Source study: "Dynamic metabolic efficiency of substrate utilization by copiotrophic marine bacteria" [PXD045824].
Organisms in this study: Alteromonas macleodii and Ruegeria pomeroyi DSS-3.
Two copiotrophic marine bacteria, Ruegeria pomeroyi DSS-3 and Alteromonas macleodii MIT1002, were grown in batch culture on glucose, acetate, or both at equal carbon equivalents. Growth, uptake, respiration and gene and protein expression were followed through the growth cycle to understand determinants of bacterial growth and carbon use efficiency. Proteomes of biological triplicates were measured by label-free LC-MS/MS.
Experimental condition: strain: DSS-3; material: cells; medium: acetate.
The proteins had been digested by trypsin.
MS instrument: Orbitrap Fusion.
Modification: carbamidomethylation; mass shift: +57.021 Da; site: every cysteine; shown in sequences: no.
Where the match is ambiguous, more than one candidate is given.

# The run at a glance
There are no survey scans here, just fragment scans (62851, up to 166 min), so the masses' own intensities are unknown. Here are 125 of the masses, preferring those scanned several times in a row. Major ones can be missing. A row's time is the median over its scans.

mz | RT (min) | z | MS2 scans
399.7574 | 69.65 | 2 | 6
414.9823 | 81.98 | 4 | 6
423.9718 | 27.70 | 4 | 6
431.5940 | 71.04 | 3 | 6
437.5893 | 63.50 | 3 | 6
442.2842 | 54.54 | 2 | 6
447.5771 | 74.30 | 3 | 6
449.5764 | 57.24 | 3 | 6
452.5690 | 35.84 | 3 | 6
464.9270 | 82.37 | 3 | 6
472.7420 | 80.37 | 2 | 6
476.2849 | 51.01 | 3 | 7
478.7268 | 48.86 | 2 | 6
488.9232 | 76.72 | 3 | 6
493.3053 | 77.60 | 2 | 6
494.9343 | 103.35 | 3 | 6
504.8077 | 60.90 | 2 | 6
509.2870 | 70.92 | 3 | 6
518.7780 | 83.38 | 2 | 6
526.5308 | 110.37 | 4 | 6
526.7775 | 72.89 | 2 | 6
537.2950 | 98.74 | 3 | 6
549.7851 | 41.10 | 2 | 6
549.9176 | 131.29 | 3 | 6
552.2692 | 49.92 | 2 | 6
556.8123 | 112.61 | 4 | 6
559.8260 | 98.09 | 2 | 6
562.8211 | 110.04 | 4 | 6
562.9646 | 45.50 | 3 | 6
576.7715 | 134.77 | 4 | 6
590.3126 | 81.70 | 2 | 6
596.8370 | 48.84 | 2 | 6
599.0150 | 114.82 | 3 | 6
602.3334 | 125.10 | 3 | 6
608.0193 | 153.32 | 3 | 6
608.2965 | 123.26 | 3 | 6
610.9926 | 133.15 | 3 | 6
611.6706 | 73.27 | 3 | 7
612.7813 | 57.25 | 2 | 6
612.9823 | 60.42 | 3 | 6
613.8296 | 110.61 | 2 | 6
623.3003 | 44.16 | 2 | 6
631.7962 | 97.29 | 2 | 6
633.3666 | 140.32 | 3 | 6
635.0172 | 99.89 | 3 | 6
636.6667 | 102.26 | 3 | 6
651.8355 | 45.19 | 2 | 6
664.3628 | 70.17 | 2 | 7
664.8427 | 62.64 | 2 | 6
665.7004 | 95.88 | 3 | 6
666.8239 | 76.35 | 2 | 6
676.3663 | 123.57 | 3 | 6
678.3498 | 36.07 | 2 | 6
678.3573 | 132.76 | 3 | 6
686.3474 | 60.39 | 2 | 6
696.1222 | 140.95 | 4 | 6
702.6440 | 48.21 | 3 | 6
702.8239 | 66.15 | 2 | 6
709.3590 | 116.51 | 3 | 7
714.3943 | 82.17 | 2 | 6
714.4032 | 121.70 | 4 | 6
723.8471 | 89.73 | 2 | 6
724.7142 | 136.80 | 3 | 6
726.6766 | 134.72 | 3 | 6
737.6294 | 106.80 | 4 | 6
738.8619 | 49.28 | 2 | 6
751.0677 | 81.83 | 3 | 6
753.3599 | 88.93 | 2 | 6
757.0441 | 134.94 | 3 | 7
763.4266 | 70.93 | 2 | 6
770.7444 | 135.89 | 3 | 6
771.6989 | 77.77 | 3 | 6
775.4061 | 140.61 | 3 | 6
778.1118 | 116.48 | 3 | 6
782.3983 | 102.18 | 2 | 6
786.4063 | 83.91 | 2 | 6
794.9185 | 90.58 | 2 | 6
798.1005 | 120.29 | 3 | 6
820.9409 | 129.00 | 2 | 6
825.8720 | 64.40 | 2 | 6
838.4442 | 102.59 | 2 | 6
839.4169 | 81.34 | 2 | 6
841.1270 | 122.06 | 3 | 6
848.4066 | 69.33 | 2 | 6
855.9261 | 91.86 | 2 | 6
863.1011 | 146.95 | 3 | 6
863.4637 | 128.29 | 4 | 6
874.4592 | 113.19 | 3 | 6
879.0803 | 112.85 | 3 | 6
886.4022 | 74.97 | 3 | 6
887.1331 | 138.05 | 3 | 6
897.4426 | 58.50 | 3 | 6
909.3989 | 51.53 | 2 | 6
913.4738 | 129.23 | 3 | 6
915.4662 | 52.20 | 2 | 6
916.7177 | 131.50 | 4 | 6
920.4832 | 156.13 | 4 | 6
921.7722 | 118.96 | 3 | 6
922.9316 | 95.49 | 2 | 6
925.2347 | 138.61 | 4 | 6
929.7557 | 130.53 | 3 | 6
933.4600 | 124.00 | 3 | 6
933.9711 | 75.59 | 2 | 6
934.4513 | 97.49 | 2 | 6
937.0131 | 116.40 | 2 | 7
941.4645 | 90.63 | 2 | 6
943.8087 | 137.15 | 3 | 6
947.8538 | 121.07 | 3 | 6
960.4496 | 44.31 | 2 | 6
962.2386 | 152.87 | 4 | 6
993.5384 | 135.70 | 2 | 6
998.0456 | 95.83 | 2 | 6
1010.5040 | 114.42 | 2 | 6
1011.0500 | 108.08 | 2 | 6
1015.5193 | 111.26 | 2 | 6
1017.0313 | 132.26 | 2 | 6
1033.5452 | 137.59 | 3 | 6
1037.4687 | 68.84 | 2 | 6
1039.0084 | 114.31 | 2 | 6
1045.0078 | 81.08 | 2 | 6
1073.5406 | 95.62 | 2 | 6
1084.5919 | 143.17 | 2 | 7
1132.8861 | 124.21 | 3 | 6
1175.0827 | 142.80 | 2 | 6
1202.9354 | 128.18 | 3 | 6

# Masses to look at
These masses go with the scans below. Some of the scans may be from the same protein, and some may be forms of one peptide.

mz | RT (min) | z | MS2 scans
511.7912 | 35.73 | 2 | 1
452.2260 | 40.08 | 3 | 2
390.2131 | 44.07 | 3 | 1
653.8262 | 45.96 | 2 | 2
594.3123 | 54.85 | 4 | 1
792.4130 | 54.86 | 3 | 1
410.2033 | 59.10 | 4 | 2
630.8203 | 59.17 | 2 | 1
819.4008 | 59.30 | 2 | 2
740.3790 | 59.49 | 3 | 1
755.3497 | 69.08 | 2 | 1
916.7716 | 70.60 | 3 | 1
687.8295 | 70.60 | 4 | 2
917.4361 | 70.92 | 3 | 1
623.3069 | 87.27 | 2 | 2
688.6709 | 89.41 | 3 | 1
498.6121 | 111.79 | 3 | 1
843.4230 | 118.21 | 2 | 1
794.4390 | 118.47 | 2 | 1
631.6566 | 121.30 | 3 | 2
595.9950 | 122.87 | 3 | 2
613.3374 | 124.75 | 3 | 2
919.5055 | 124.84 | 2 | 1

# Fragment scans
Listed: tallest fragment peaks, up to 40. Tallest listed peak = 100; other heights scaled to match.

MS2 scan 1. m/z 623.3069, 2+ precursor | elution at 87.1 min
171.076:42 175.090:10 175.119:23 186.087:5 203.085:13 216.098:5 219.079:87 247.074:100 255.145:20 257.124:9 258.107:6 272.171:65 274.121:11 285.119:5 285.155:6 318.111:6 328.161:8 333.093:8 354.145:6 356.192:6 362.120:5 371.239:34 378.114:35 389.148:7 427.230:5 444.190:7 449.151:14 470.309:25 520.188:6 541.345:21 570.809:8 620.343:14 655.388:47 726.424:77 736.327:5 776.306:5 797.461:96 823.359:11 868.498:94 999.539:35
Best match: DMMAAANAVVPR
Estimated confidence: confident
Alternative assignments: none found
Peak identities: 175.090 internal-MA-CO, 175.119 y1, 186.087 internal-AN, 203.085 internal-MA, 219.079 a2, 247.074 b2, 255.145 y2-NH3, 257.124 internal-AAN, 272.171 y2, 274.121 internal-MAA, 285.155 internal-NAV, 328.161 internal-AAAN, 356.192 internal-ANAV, 371.239 y3, 378.114 b3, 449.151 b4, 470.309 y4, 520.188 b5, 541.345 y5, 655.388 y6, 726.424 y7, 776.306 b8, 797.461 y8, 868.498 y9, 999.539 y10

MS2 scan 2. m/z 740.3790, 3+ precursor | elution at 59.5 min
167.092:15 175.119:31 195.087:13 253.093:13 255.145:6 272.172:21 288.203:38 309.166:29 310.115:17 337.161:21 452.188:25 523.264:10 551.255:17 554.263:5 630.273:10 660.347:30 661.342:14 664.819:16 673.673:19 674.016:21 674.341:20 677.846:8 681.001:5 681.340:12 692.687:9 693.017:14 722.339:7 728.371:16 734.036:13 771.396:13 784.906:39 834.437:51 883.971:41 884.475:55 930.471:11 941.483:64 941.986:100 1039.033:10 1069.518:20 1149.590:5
Best match: AAGHDVVLTREPGGSPGAEEIR as its M+1 isotope
Estimated confidence: confident
Alternative assignments: none found
Peak identities: 167.092 internal-GH-CO, 175.119 y1, 195.087 internal-GH, 253.093 internal-HD, 288.203 y2, 309.166 y5++, 310.115 internal-GHD, 337.161 b4, 452.188 b5, 523.264 a6, 551.255 b6, 674.341 y6, 692.687 y20+++, 693.017 y20+++ isotope, 734.036 precursor-H2O+++, 771.396 y7, 784.906 y15++, 834.437 y16++, 883.971 y17++, 884.475 y17++ isotope, 941.483 y18++, 941.986 y18++ isotope, 1069.518 y11, 1149.590 b11

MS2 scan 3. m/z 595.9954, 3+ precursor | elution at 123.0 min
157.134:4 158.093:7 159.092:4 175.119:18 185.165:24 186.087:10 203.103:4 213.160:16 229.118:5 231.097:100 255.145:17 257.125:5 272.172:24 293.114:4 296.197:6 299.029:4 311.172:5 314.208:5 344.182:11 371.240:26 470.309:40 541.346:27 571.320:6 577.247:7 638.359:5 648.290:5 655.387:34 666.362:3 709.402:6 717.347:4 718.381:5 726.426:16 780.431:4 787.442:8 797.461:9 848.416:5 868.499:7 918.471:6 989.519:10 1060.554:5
Relative to scan 1, the neutral mass is about 540.37 Da heavier. Recurring here: scan 1's y2, y3, y4, y5, y6, y7, y8 and y9. Moved by the same mass: scan 1's b2 to 787.442 (b7 here), b3 to 918.471 (b8 here), b4 to 989.519 (b9 here), b5 to 1060.554 (b10 here).
Best match: VLTVKDMMAAANAVVPR
Estimated confidence: confident
Alternative assignments: none found
Peak identities: 158.093 y1-NH3, 175.119 y1, 185.165 a2, 186.087 internal-AN, 213.160 b2, 255.145 y2-NH3, 257.125 internal-AAN, 272.172 y2, 296.197 b3-H2O, 314.208 b3, 371.240 y3, 470.309 y4, 541.346 y5, 638.359 y6-NH3, 655.387 y6, 709.402 y7-NH3, 726.426 y7, 780.431 y8-NH3, 787.442 b7, 797.461 y8, 868.499 y9, 918.471 b8, 989.519 b9, 1060.554 b10

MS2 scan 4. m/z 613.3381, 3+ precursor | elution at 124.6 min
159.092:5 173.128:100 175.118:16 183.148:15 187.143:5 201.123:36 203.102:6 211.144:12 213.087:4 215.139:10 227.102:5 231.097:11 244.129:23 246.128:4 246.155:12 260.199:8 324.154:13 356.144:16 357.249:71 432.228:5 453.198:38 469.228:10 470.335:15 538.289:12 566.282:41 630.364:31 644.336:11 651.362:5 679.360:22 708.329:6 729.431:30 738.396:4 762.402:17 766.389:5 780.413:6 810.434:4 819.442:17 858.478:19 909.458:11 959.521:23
Best match: TVPPEELLTEVCLPLK
Estimated confidence: confident
Alternative assignments: none found
Peak identities: 173.128 a2, 183.148 internal-LP-CO, 187.143 internal-LT-CO, 201.123 b2, 203.102 internal-TE-CO, 211.144 internal-LP, 213.087 internal-TE-H2O, 215.139 internal-LT, 227.102 internal-PE, 231.097 internal-TE, 260.199 y2, 324.154 internal-PPE, 356.144 internal-PEE, 357.249 y3, 453.198 internal-PPEE, 469.228 internal-PEEL, 470.335 y4, 566.282 internal-PPEEL, 630.364 y5, 679.360 internal-PPEELL, 729.431 y6, 738.396 a7, 762.402 y13-NH3++, 766.389 b7, 810.434 y14-H2O++, 819.442 y14++, 858.478 y7, 959.521 y8

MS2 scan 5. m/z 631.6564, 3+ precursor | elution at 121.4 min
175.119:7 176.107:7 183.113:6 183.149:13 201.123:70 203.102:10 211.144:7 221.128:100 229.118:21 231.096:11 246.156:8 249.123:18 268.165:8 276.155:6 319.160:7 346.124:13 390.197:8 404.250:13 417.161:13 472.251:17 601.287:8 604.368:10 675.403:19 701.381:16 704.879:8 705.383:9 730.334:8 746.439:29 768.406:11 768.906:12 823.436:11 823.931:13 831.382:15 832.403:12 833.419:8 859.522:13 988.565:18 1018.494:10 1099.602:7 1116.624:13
Best match: DLEPLGLHWMPTLAGDK
Estimated confidence: probable
Alternative assignments: none found
Peak identities: 201.123 a2, 229.118 b2, 268.165 internal-PLG, 319.160 y3, 390.197 y4, 701.381 y7, 768.406 y14++, 768.906 y14++ isotope, 1018.494 y9

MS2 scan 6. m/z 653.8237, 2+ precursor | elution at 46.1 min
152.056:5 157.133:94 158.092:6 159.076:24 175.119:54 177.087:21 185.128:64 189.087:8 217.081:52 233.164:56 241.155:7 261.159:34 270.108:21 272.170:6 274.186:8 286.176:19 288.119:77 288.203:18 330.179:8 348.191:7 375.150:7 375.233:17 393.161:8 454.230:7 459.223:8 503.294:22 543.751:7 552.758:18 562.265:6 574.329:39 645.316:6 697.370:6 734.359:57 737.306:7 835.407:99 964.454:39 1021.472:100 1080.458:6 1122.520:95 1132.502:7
Best match: ALTGETCAQTVR
Estimated confidence: confident
Alternative assignments: none found
Peak identities: 157.133 a2, 158.092 y1-NH3, 159.076 internal-TG, 175.119 y1, 185.128 b2, 270.108 internal-TGE-H2O, 274.186 y2, 286.176 b3, 288.119 internal-TGE, 375.233 y3, 454.230 b5-H2O, 503.294 y4, 552.758 y10-H2O++, 574.329 y5, 645.316 precursor-NH3++, 734.359 y6, 835.407 y7, 964.454 y8, 1021.472 y9, 1122.520 y10

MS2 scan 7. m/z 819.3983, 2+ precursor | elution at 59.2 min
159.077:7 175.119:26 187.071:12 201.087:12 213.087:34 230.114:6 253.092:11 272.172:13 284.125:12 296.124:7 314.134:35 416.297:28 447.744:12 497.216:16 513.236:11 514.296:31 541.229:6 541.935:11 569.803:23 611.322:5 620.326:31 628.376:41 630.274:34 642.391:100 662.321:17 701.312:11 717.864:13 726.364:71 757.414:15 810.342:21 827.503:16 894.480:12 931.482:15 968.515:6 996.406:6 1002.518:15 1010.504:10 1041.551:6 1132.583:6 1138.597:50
Best match: ADPDTPFHDPELRK
Estimated confidence: confident
Alternative assignments: none found
Peak identities: 159.077 a2, 187.071 b2, 213.087 internal-DP, 253.092 internal-HD, 284.125 b3, 296.124 internal-PDT-H2O, 314.134 internal-PDT, 416.297 y3, 447.744 y7++, 497.216 internal-PFHD, 569.803 y9++, 611.322 y10-H2O++, 620.326 y10++, 642.391 y5, 717.864 y12-NH3++, 726.364 y12++, 757.414 y6, 894.480 y7, 996.406 b9, 1041.551 y8, 1138.597 y9

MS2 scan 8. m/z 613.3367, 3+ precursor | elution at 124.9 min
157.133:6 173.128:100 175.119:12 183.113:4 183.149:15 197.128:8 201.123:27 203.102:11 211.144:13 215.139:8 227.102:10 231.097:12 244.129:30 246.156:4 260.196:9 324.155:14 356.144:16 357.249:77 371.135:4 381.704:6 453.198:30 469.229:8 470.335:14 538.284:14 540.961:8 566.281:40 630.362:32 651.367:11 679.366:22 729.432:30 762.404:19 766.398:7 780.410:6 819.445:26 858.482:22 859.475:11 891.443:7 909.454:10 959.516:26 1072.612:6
Same precursor as scan 4 and at about the same time. Recurring here: that scan's y2, y3, y4, y5, y6, y7, y8 and y14++.
Best match: TVPPEELLTEVCLPLK
Estimated confidence: confident
Alternative assignments: none found
Peak identities: 173.128 a2, 183.113 b2-H2O, 183.149 internal-LP-CO, 197.128 internal-VP, 201.123 b2, 203.102 internal-TE-CO, 211.144 internal-LP, 215.139 internal-LT, 227.102 internal-PE, 231.097 internal-TE, 260.196 y2, 324.155 internal-PPE, 356.144 internal-PEE, 357.249 y3, 453.198 internal-PPEE, 469.229 internal-PEEL, 470.335 y4, 566.281 internal-PPEEL, 630.362 y5, 679.366 internal-PPEELL, 729.432 y6, 762.404 y13-NH3++, 766.398 b7, 819.445 y14++, 858.482 y7, 959.516 y8, 1072.612 y9

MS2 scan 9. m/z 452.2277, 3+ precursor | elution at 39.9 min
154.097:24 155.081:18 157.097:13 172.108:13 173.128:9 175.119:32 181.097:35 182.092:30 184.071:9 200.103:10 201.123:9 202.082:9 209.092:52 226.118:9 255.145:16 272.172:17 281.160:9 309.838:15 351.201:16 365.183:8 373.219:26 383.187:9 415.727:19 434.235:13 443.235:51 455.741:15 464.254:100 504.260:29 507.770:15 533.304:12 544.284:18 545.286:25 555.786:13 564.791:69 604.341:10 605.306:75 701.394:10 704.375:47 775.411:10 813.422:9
Best match: EPGGSPGAEEIRR
Estimated confidence: probable
Alternative assignments: none found
Peak identities: 175.119 y1, 184.071 internal-GGS-H2O, 202.082 internal-GGS, 209.092 b2-H2O, 226.118 internal-PGA, 415.727 y7++, 455.741 y8-NH3++, 464.254 y8++, 507.770 y9++, 555.786 y11-H2O++, 564.791 y11++, 813.422 y7-NH3
Likely co-fragmented peptide: QAVTMTPR/2 at m/z 452.24, with 200.103 b2, 272.172 y2, 373.219 y3, 504.260 y4, 605.306 y5, 704.375 y6, 775.411 y7

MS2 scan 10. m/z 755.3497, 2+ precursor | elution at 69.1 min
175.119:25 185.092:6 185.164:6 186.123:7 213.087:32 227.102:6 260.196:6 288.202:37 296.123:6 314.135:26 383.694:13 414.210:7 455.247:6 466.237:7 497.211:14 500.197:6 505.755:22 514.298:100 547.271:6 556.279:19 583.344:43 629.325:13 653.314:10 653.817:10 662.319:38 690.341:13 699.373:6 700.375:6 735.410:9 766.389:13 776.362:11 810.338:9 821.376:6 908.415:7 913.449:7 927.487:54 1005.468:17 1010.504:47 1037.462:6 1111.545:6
Compared with scan 7, the neutral mass is about 128.10 Da lighter. Shifted by that mass, divided by the ion's charge: scan 7's y3 to 288.202 (y2 here), y5 to 514.298 (y4 here), y6 to 629.325 (y5 here), y7 to 766.389 (y6 here), y7++ to 383.694 (y6++ here).
Best match: ADPDTPFHDPELR
Estimated confidence: confident
Alternative assignments: none found
Peak identities: 175.119 y1, 185.092 internal-DP-CO, 213.087 internal-DP, 227.102 internal-PE, 288.202 y2, 296.123 internal-PDT-H2O, 314.135 internal-PDT, 383.694 y6++, 497.211 internal-PFHD, 500.197 b5, 505.755 y8++, 514.298 y4, 547.271 y9-H2O++, 556.279 y9++, 629.325 y5, 653.314 y11-H2O++, 653.817 y11-H2O++ isotope, 662.319 y11++, 766.389 y6, 913.449 y7, 1010.504 y8, 1111.545 y9

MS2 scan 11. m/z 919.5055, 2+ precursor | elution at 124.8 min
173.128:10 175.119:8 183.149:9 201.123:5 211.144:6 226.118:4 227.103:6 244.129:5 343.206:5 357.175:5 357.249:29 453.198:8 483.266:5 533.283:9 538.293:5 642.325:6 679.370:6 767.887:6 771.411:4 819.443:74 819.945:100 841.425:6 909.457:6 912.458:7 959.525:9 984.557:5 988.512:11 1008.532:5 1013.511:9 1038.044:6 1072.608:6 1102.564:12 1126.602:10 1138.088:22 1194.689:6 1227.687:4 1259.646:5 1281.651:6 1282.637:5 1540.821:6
The same neutral mass as scan 4, at another charge and at about the same time. The peaks in common include that scan's b2, y3, y8 and y14++.
Best match: TVPPEELLTEVCLPLK
Estimated confidence: probable
Alternative assignments: none found
Peak identities: 173.128 a2, 201.123 b2, 357.249 y3, 453.198 internal-PPEE, 679.370 internal-PPEELL, 819.443 y14++, 819.945 y14++ isotope, 959.525 y8, 1072.608 y9, 1540.821 y13

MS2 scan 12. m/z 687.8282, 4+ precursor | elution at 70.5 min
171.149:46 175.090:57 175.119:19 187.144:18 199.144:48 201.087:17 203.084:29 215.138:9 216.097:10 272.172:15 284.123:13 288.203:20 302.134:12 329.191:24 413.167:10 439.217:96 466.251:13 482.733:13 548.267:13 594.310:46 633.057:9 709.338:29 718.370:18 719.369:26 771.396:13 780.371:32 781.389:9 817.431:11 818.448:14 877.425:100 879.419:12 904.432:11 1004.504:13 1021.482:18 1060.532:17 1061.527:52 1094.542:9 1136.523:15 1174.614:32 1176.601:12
Best match: AMQSDVVLRPDTVAEDGSPADGAHGPR
Estimated confidence: probable
Alternative assignments: none found
Peak identities: 171.149 internal-VV-CO, 175.090 a2, 175.119 y1, 199.144 internal-VV, 201.087 internal-AE, 203.084 b2, 216.097 internal-QS, 272.172 y2, 284.123 internal-PAD, 302.134 internal-SDV, 329.191 y3, 439.217 y9++, 466.251 y4, 482.733 y10++, 594.310 y6, 709.338 y7, 780.371 y8, 877.425 y9, 1021.482 y11

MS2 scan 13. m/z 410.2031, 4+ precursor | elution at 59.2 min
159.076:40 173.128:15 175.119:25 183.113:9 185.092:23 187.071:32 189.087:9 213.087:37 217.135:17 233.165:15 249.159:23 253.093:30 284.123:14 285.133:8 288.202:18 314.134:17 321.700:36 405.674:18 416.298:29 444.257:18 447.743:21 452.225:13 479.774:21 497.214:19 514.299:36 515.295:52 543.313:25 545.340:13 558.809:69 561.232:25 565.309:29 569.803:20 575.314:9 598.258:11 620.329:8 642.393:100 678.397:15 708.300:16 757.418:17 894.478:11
The same neutral mass as scan 7, at another charge and at about the same time. The peaks in common include that scan's b3, y3, y5, y6, y7, y7++, y9++ and y10++.
Best match: ADPDTPFHDPELRK
Estimated confidence: confident
Alternative assignments: none found
Peak identities: 159.076 a2, 187.071 b2, 284.123 b3, 314.134 internal-PDT, 321.700 y5++, 416.298 y3, 447.743 y7++, 452.225 y11+++, 497.214 internal-PFHD, 545.340 y4, 569.803 y9++, 620.329 y10++, 642.393 y5, 757.418 y6, 894.478 y7

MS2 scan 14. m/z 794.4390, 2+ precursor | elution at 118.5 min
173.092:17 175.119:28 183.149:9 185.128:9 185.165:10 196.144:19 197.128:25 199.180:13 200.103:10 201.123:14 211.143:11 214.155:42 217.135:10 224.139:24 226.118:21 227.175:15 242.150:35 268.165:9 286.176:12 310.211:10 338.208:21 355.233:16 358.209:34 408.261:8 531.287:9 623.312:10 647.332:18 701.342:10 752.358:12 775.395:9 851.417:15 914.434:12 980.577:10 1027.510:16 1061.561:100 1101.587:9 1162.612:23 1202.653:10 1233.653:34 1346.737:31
Best match: QLIATPLVEEFTAR
Estimated confidence: confident
Alternative assignments: none found
Peak identities: 173.092 internal-AT, 175.119 y1, 183.149 internal-PL-CO, 185.128 internal-IA, 199.180 internal-LI-CO, 211.143 internal-PL, 214.155 a2, 224.139 b2-H2O, 227.175 internal-LI, 242.150 b2, 268.165 internal-IAT-H2O, 286.176 internal-IAT, 310.211 internal-PLV, 338.208 b3-NH3, 355.233 b3, 408.261 b4-H2O, 531.287 y9++, 623.312 y5, 752.358 y6, 851.417 y7, 1061.561 y9, 1162.612 y10, 1233.653 y11, 1346.737 y12

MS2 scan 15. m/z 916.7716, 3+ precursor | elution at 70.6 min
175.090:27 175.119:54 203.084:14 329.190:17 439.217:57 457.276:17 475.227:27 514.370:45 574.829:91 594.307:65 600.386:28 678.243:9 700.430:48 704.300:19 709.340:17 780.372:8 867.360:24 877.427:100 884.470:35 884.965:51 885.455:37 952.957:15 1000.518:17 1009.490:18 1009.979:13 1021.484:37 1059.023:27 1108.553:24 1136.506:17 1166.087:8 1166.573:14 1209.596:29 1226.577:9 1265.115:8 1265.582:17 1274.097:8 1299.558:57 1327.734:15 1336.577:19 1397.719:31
Same neutral mass as scan 12, at another charge and at about the same time. Shared peaks include scan 12's y1, y3, y6, y7, y8, y9, y9++ and y11.
Best match: AMQSDVVLRPDTVAEDGSPADGAHGPR
Estimated confidence: confident
Alternative assignments: none found
Peak identities: 175.090 a2, 175.119 y1, 203.084 b2, 329.190 y3, 439.217 y9++, 594.307 y6, 709.340 y7, 780.372 y8, 877.427 y9, 952.957 y19++, 1000.518 b9, 1009.490 y20++, 1021.484 y11, 1059.023 y21++, 1108.553 y22++, 1136.506 y12, 1166.087 y23++, 1209.596 y24++, 1265.115 y25-NH3++, 1336.577 y14

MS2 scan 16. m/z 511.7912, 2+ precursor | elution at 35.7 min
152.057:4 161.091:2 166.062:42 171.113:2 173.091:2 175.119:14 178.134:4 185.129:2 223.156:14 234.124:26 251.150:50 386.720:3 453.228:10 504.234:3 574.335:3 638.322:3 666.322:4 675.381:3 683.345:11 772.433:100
Best match: IHPTGSAIAR
Estimated confidence: probable
Alternative assignments: none found
Peak identities: 175.119 y1, 185.129 internal-AI, 223.156 a2, 251.150 b2, 386.720 y8++, 574.335 y6, 675.381 y7, 772.433 y8

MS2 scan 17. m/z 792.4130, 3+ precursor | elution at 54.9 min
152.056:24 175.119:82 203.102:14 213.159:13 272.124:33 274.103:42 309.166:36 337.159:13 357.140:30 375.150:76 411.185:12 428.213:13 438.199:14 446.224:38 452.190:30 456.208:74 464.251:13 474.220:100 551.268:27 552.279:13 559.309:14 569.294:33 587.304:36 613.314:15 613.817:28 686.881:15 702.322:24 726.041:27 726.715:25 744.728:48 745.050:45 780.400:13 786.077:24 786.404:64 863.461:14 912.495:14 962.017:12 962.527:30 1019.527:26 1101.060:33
Best match: AAGHDVVLTREPGGSPGAEEIRR as its M+1 isotope
Estimated confidence: probable
Alternative assignments: none found
Peak identities: 175.119 y1, 309.166 a4, 337.159 b4, 452.190 b5, 464.251 y8++, 551.268 b6, 613.314 y12++, 613.817 y12++ isotope, 786.077 precursor-H2O+++, 786.404 precursor-NH3+++, 912.495 y17++, 962.017 y18++, 962.527 y18++ isotope, 1019.527 y19++

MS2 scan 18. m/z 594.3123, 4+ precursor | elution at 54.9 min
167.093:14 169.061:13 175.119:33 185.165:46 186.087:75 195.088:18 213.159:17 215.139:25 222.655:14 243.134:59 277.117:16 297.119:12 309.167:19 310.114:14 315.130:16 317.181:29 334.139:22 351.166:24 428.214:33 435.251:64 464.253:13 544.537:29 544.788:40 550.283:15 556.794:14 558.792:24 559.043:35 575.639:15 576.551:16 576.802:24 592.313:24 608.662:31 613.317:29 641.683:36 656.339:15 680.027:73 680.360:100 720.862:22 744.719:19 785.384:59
Best match: AAGHDVVLTREPGGSPGAEEIRR
Estimated confidence: probable
Alternative assignments: none found
Peak identities: 175.119 y1, 222.655 y3++, 310.114 internal-GHD, 464.253 y8++, 544.537 y20++++, 544.788 y20++++ isotope, 558.792 y21++++, 559.043 y21++++ isotope, 575.639 y16+++, 576.551 y22++++, 576.802 y22++++ isotope, 608.662 y17+++, 613.317 y12++, 641.683 y18+++, 680.027 y19+++, 680.360 y19+++ isotope, 744.719 y21+++

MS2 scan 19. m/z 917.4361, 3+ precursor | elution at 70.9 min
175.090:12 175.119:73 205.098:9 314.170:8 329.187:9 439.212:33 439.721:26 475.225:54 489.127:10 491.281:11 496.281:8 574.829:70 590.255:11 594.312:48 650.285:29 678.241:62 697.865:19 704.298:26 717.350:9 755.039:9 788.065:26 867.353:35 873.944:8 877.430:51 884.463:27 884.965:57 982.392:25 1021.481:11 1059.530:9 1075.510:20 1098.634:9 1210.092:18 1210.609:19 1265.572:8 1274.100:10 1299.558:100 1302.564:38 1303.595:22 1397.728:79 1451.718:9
Best match: AMQSDVVLRPDTVAEDGSPADGAHGPR as its M+2 isotope
Estimated confidence: possible
Alternative assignments: AMQ[Deamidated]SDVVLRPDTVAEDGSPADGAHGPR as its M+1 isotope, unlikely
Peak identities for the first candidate: 175.090 a2, 175.119 y1, 314.170 internal-DVV, 329.187 y3, 439.212 y9++, 594.312 y6, 697.865 b13-H2O++, 877.430 y9, 1021.481 y11, 1265.572 y13

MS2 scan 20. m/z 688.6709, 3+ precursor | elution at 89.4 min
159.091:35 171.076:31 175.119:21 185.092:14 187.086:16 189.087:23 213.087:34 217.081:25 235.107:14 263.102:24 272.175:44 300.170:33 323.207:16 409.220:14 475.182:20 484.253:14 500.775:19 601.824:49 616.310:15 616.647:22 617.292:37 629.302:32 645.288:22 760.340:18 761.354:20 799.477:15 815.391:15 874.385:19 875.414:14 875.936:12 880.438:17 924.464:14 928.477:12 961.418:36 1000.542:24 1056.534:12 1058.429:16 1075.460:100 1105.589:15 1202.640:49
Best match: not identified
A peptide near this m/z would explain some peaks: IWNSNMGYSFR/2 at m/z 687.81, with 175.119 y1, 300.170 b2, 409.220 y3, 629.302 y5, 760.340 y6, 874.385 y7, 961.418 y8, 1075.460 y9

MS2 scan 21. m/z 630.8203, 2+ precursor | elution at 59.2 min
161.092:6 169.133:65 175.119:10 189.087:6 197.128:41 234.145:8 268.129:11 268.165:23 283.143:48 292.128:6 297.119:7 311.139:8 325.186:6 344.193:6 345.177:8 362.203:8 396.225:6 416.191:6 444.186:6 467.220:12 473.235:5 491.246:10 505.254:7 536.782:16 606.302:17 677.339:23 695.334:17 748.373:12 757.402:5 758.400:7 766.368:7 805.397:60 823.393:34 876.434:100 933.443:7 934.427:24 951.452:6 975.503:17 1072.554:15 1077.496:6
Best match: STPVAGAATAMAGR
Estimated confidence: confident
Alternative assignments: none found
Peak identities: 161.092 a2, 169.133 internal-PV-CO, 175.119 y1, 189.087 b2, 197.128 internal-PV, 268.129 b3-H2O, 268.165 internal-PVA, 325.186 internal-PVAG, 396.225 internal-PVAGA, 505.254 y5, 536.782 y12++, 606.302 y6, 677.339 y7, 748.373 y8, 805.397 y9, 876.434 y10, 975.503 y11, 1072.554 y12
Likely co-fragmented peptide: FYQGAGFEQSK/2 at m/z 631.29, with 234.145 y2, 311.139 b2, 362.203 y3, 491.246 y4, 695.334 y6, 766.368 y7, 823.393 y8, 951.452 y9

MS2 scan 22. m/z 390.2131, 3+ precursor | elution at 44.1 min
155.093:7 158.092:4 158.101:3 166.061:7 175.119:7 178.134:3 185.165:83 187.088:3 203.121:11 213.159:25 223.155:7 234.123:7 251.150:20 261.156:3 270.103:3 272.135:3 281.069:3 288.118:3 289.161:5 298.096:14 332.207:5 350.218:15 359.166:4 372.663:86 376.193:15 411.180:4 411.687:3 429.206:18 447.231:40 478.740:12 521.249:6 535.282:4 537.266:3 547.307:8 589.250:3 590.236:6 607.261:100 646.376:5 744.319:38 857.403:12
Best match: VIVLHCASGGR
Estimated confidence: confident
Alternative assignments: none found
Peak identities: 158.092 y1-NH3, 175.119 y1, 185.165 a2, 213.159 b2, 223.155 internal-LH-CO, 251.150 internal-LH, 270.103 internal-HC-CO, 272.135 y3-NH3, 289.161 y3, 298.096 internal-HC, 350.218 internal-VLH, 359.166 y4-NH3, 372.663 y7++, 376.193 y4, 411.180 internal-LHC, 429.206 y8++, 447.231 y5, 478.740 y9++, 535.282 y10++, 589.250 y6-H2O, 590.236 y6-NH3, 607.261 y6, 744.319 y7, 857.403 y8

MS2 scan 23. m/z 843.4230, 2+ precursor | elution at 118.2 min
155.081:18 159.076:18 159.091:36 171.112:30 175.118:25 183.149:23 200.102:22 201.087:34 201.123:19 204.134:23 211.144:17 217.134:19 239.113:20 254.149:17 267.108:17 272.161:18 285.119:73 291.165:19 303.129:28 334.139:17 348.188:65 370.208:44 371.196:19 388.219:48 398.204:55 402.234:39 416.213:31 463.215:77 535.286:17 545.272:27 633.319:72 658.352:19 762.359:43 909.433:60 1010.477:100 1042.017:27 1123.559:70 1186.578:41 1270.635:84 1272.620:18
Best match: SGTGLFLTFEGIDGSGK
Estimated confidence: confident
Alternative assignments: none found
Peak identities: 159.076 internal-GT, 171.112 internal-GL, 204.134 y2, 254.149 internal-TGL-H2O, 272.161 internal-TGL, 285.119 b4-H2O, 291.165 y3, 303.129 b4, 334.139 internal-FEG, 348.188 y4, 388.219 a5, 398.204 b5-H2O, 416.213 b5, 463.215 y5, 545.272 b6-H2O, 633.319 y7, 658.352 b7-H2O, 762.359 y8, 909.433 y9, 1010.477 y10, 1123.559 y11, 1270.635 y12

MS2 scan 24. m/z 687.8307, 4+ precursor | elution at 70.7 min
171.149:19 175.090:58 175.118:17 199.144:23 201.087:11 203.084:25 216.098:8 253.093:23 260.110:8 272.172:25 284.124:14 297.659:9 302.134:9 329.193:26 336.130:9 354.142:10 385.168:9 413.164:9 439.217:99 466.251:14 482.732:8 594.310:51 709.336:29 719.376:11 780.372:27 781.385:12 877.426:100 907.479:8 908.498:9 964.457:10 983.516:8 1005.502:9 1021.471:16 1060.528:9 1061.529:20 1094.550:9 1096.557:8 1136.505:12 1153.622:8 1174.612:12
The same neutral mass as scan 15, at another charge and at about the same time. Recurring here: scan 15's y3, y6, y7, y8, y9, y9++, y11 and y12.
Best match: AMQSDVVLRPDTVAEDGSPADGAHGPR
Estimated confidence: probable
Alternative assignments: none found
Peak identities: 171.149 internal-VV-CO, 175.090 a2, 175.118 y1, 199.144 internal-VV, 201.087 internal-AE, 203.084 b2, 216.098 internal-QS, 272.172 y2, 284.124 internal-PAD, 297.659 y6++, 302.134 internal-SDV, 329.193 y3, 439.217 y9++, 466.251 y4, 482.732 y10++, 594.310 y6, 709.336 y7, 780.372 y8, 877.426 y9, 964.457 y10, 1021.471 y11, 1136.505 y12

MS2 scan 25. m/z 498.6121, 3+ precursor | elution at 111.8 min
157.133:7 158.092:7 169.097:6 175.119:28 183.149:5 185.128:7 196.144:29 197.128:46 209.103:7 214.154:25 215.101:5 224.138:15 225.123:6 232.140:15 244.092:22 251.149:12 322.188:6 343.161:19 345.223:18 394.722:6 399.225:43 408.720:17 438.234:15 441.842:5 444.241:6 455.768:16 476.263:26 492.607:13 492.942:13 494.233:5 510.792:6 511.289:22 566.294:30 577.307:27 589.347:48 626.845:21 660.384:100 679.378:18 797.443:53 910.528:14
Best match: QLVDQLHALMIGR
Estimated confidence: confident
Alternative assignments: none found
Peak identities: 157.133 internal-AL-CO, 158.092 y1-NH3, 175.119 y1, 185.128 internal-AL, 209.103 internal-HA, 214.154 a2, 215.101 internal-VD, 224.138 b2-H2O, 225.123 b2-NH3, 232.140 y2, 244.092 internal-DQ, 251.149 internal-LH, 322.188 internal-LHA, 343.161 internal-VDQ, 345.223 y3, 399.225 y7++, 408.720 b7-H2O++, 438.234 b4-H2O, 444.241 b8-H2O++, 455.768 y8++, 476.263 y4, 492.607 precursor-H2O+++, 492.942 precursor-H2O+++ isotope, 494.233 internal-DQLH, 566.294 b5-H2O, 577.307 y10++, 589.347 y5, 626.845 y11++, 660.384 y6, 679.378 b6-H2O, 797.443 y7, 910.528 y8

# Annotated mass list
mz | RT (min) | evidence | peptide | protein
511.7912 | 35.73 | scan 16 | IHPTGSAIAR | coxL-2
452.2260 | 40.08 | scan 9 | EPGGSPGAEEIRR | tmk
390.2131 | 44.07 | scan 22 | VIVLHCASGGR | Rhodanese-like domain protein (Q5LPA3)
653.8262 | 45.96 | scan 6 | ALTGETCAQTVR | Transcriptional regulator, AraC family (Q5LME8)
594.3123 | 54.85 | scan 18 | AAGHDVVLTREPGGSPGAEEIRR | tmk
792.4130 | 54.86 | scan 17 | AAGHDVVLTREPGGSPGAEEIRR as its M+1 isotope | tmk
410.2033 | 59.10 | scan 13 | ADPDTPFHDPELRK | Rhodanese-like domain protein (Q5LPA3)
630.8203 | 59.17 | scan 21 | STPVAGAATAMAGR | coxL-2
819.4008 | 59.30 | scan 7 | ADPDTPFHDPELRK | Rhodanese-like domain protein (Q5LPA3)
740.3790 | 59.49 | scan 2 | AAGHDVVLTREPGGSPGAEEIR as its M+1 isotope | tmk
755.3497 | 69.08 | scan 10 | ADPDTPFHDPELR | Rhodanese-like domain protein (Q5LPA3)
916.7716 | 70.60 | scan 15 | AMQSDVVLRPDTVAEDGSPADGAHGPR | coxL-2
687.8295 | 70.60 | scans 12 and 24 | AMQSDVVLRPDTVAEDGSPADGAHGPR | coxL-2
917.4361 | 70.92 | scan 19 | AMQSDVVLRPDTVAEDGSPADGAHGPR as its M+2 isotope (only a guess) | coxL-2, if the peptide is right
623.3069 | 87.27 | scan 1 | DMMAAANAVVPR | Rhodanese-like domain protein (Q5LPA3)
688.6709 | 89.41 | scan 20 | not assigned | -
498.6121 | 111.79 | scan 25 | QLVDQLHALMIGR | tmk
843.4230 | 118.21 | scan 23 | SGTGLFLTFEGIDGSGK | tmk
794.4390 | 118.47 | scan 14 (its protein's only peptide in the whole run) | QLIATPLVEEFTAR | Aldehyde dehydrogenase family protein (Q5LKK4) (rests on one peptide)
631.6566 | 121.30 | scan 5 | DLEPLGLHWMPTLAGDK | coxL-2
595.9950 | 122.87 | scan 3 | VLTVKDMMAAANAVVPR | Rhodanese-like domain protein (Q5LPA3)
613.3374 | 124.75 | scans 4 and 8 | TVPPEELLTEVCLPLK | Transcriptional regulator, AraC family (Q5LME8)
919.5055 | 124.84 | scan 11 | TVPPEELLTEVCLPLK | Transcriptional regulator, AraC family (Q5LME8)

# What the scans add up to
- Scans 1, 3, 7, 10, 13 and 22: 5 peptides of Rhodanese-like domain protein (SPO2945, Q5LPA3). These scans cover residues 2-18, 64-77 and 80-90 of its 127 residues.
- Scans 2, 9, 17, 18, 23 and 25: 5 peptides of Thymidylate kinase (tmk, Q5LPV9). These scans cover residues 2-18, 31-53 and 116-128 of its 211 residues.
- Scans 4, 6, 8 and 11: 2 peptides of Transcriptional regulator, AraC family (SPO3615, Q5LME8). These scans cover residues 45-56 and 261-276 of its 276 residues.
- Scans 5, 12, 15, 16, 21 and 24: 4 peptides of Carbon monoxide dehydrogenase large chain (coxL-2, Q5LQT9). These scans cover residues 83-99, 149-175, 513-522 and 572-585 of its 809 residues. Scan 19 may belong here too.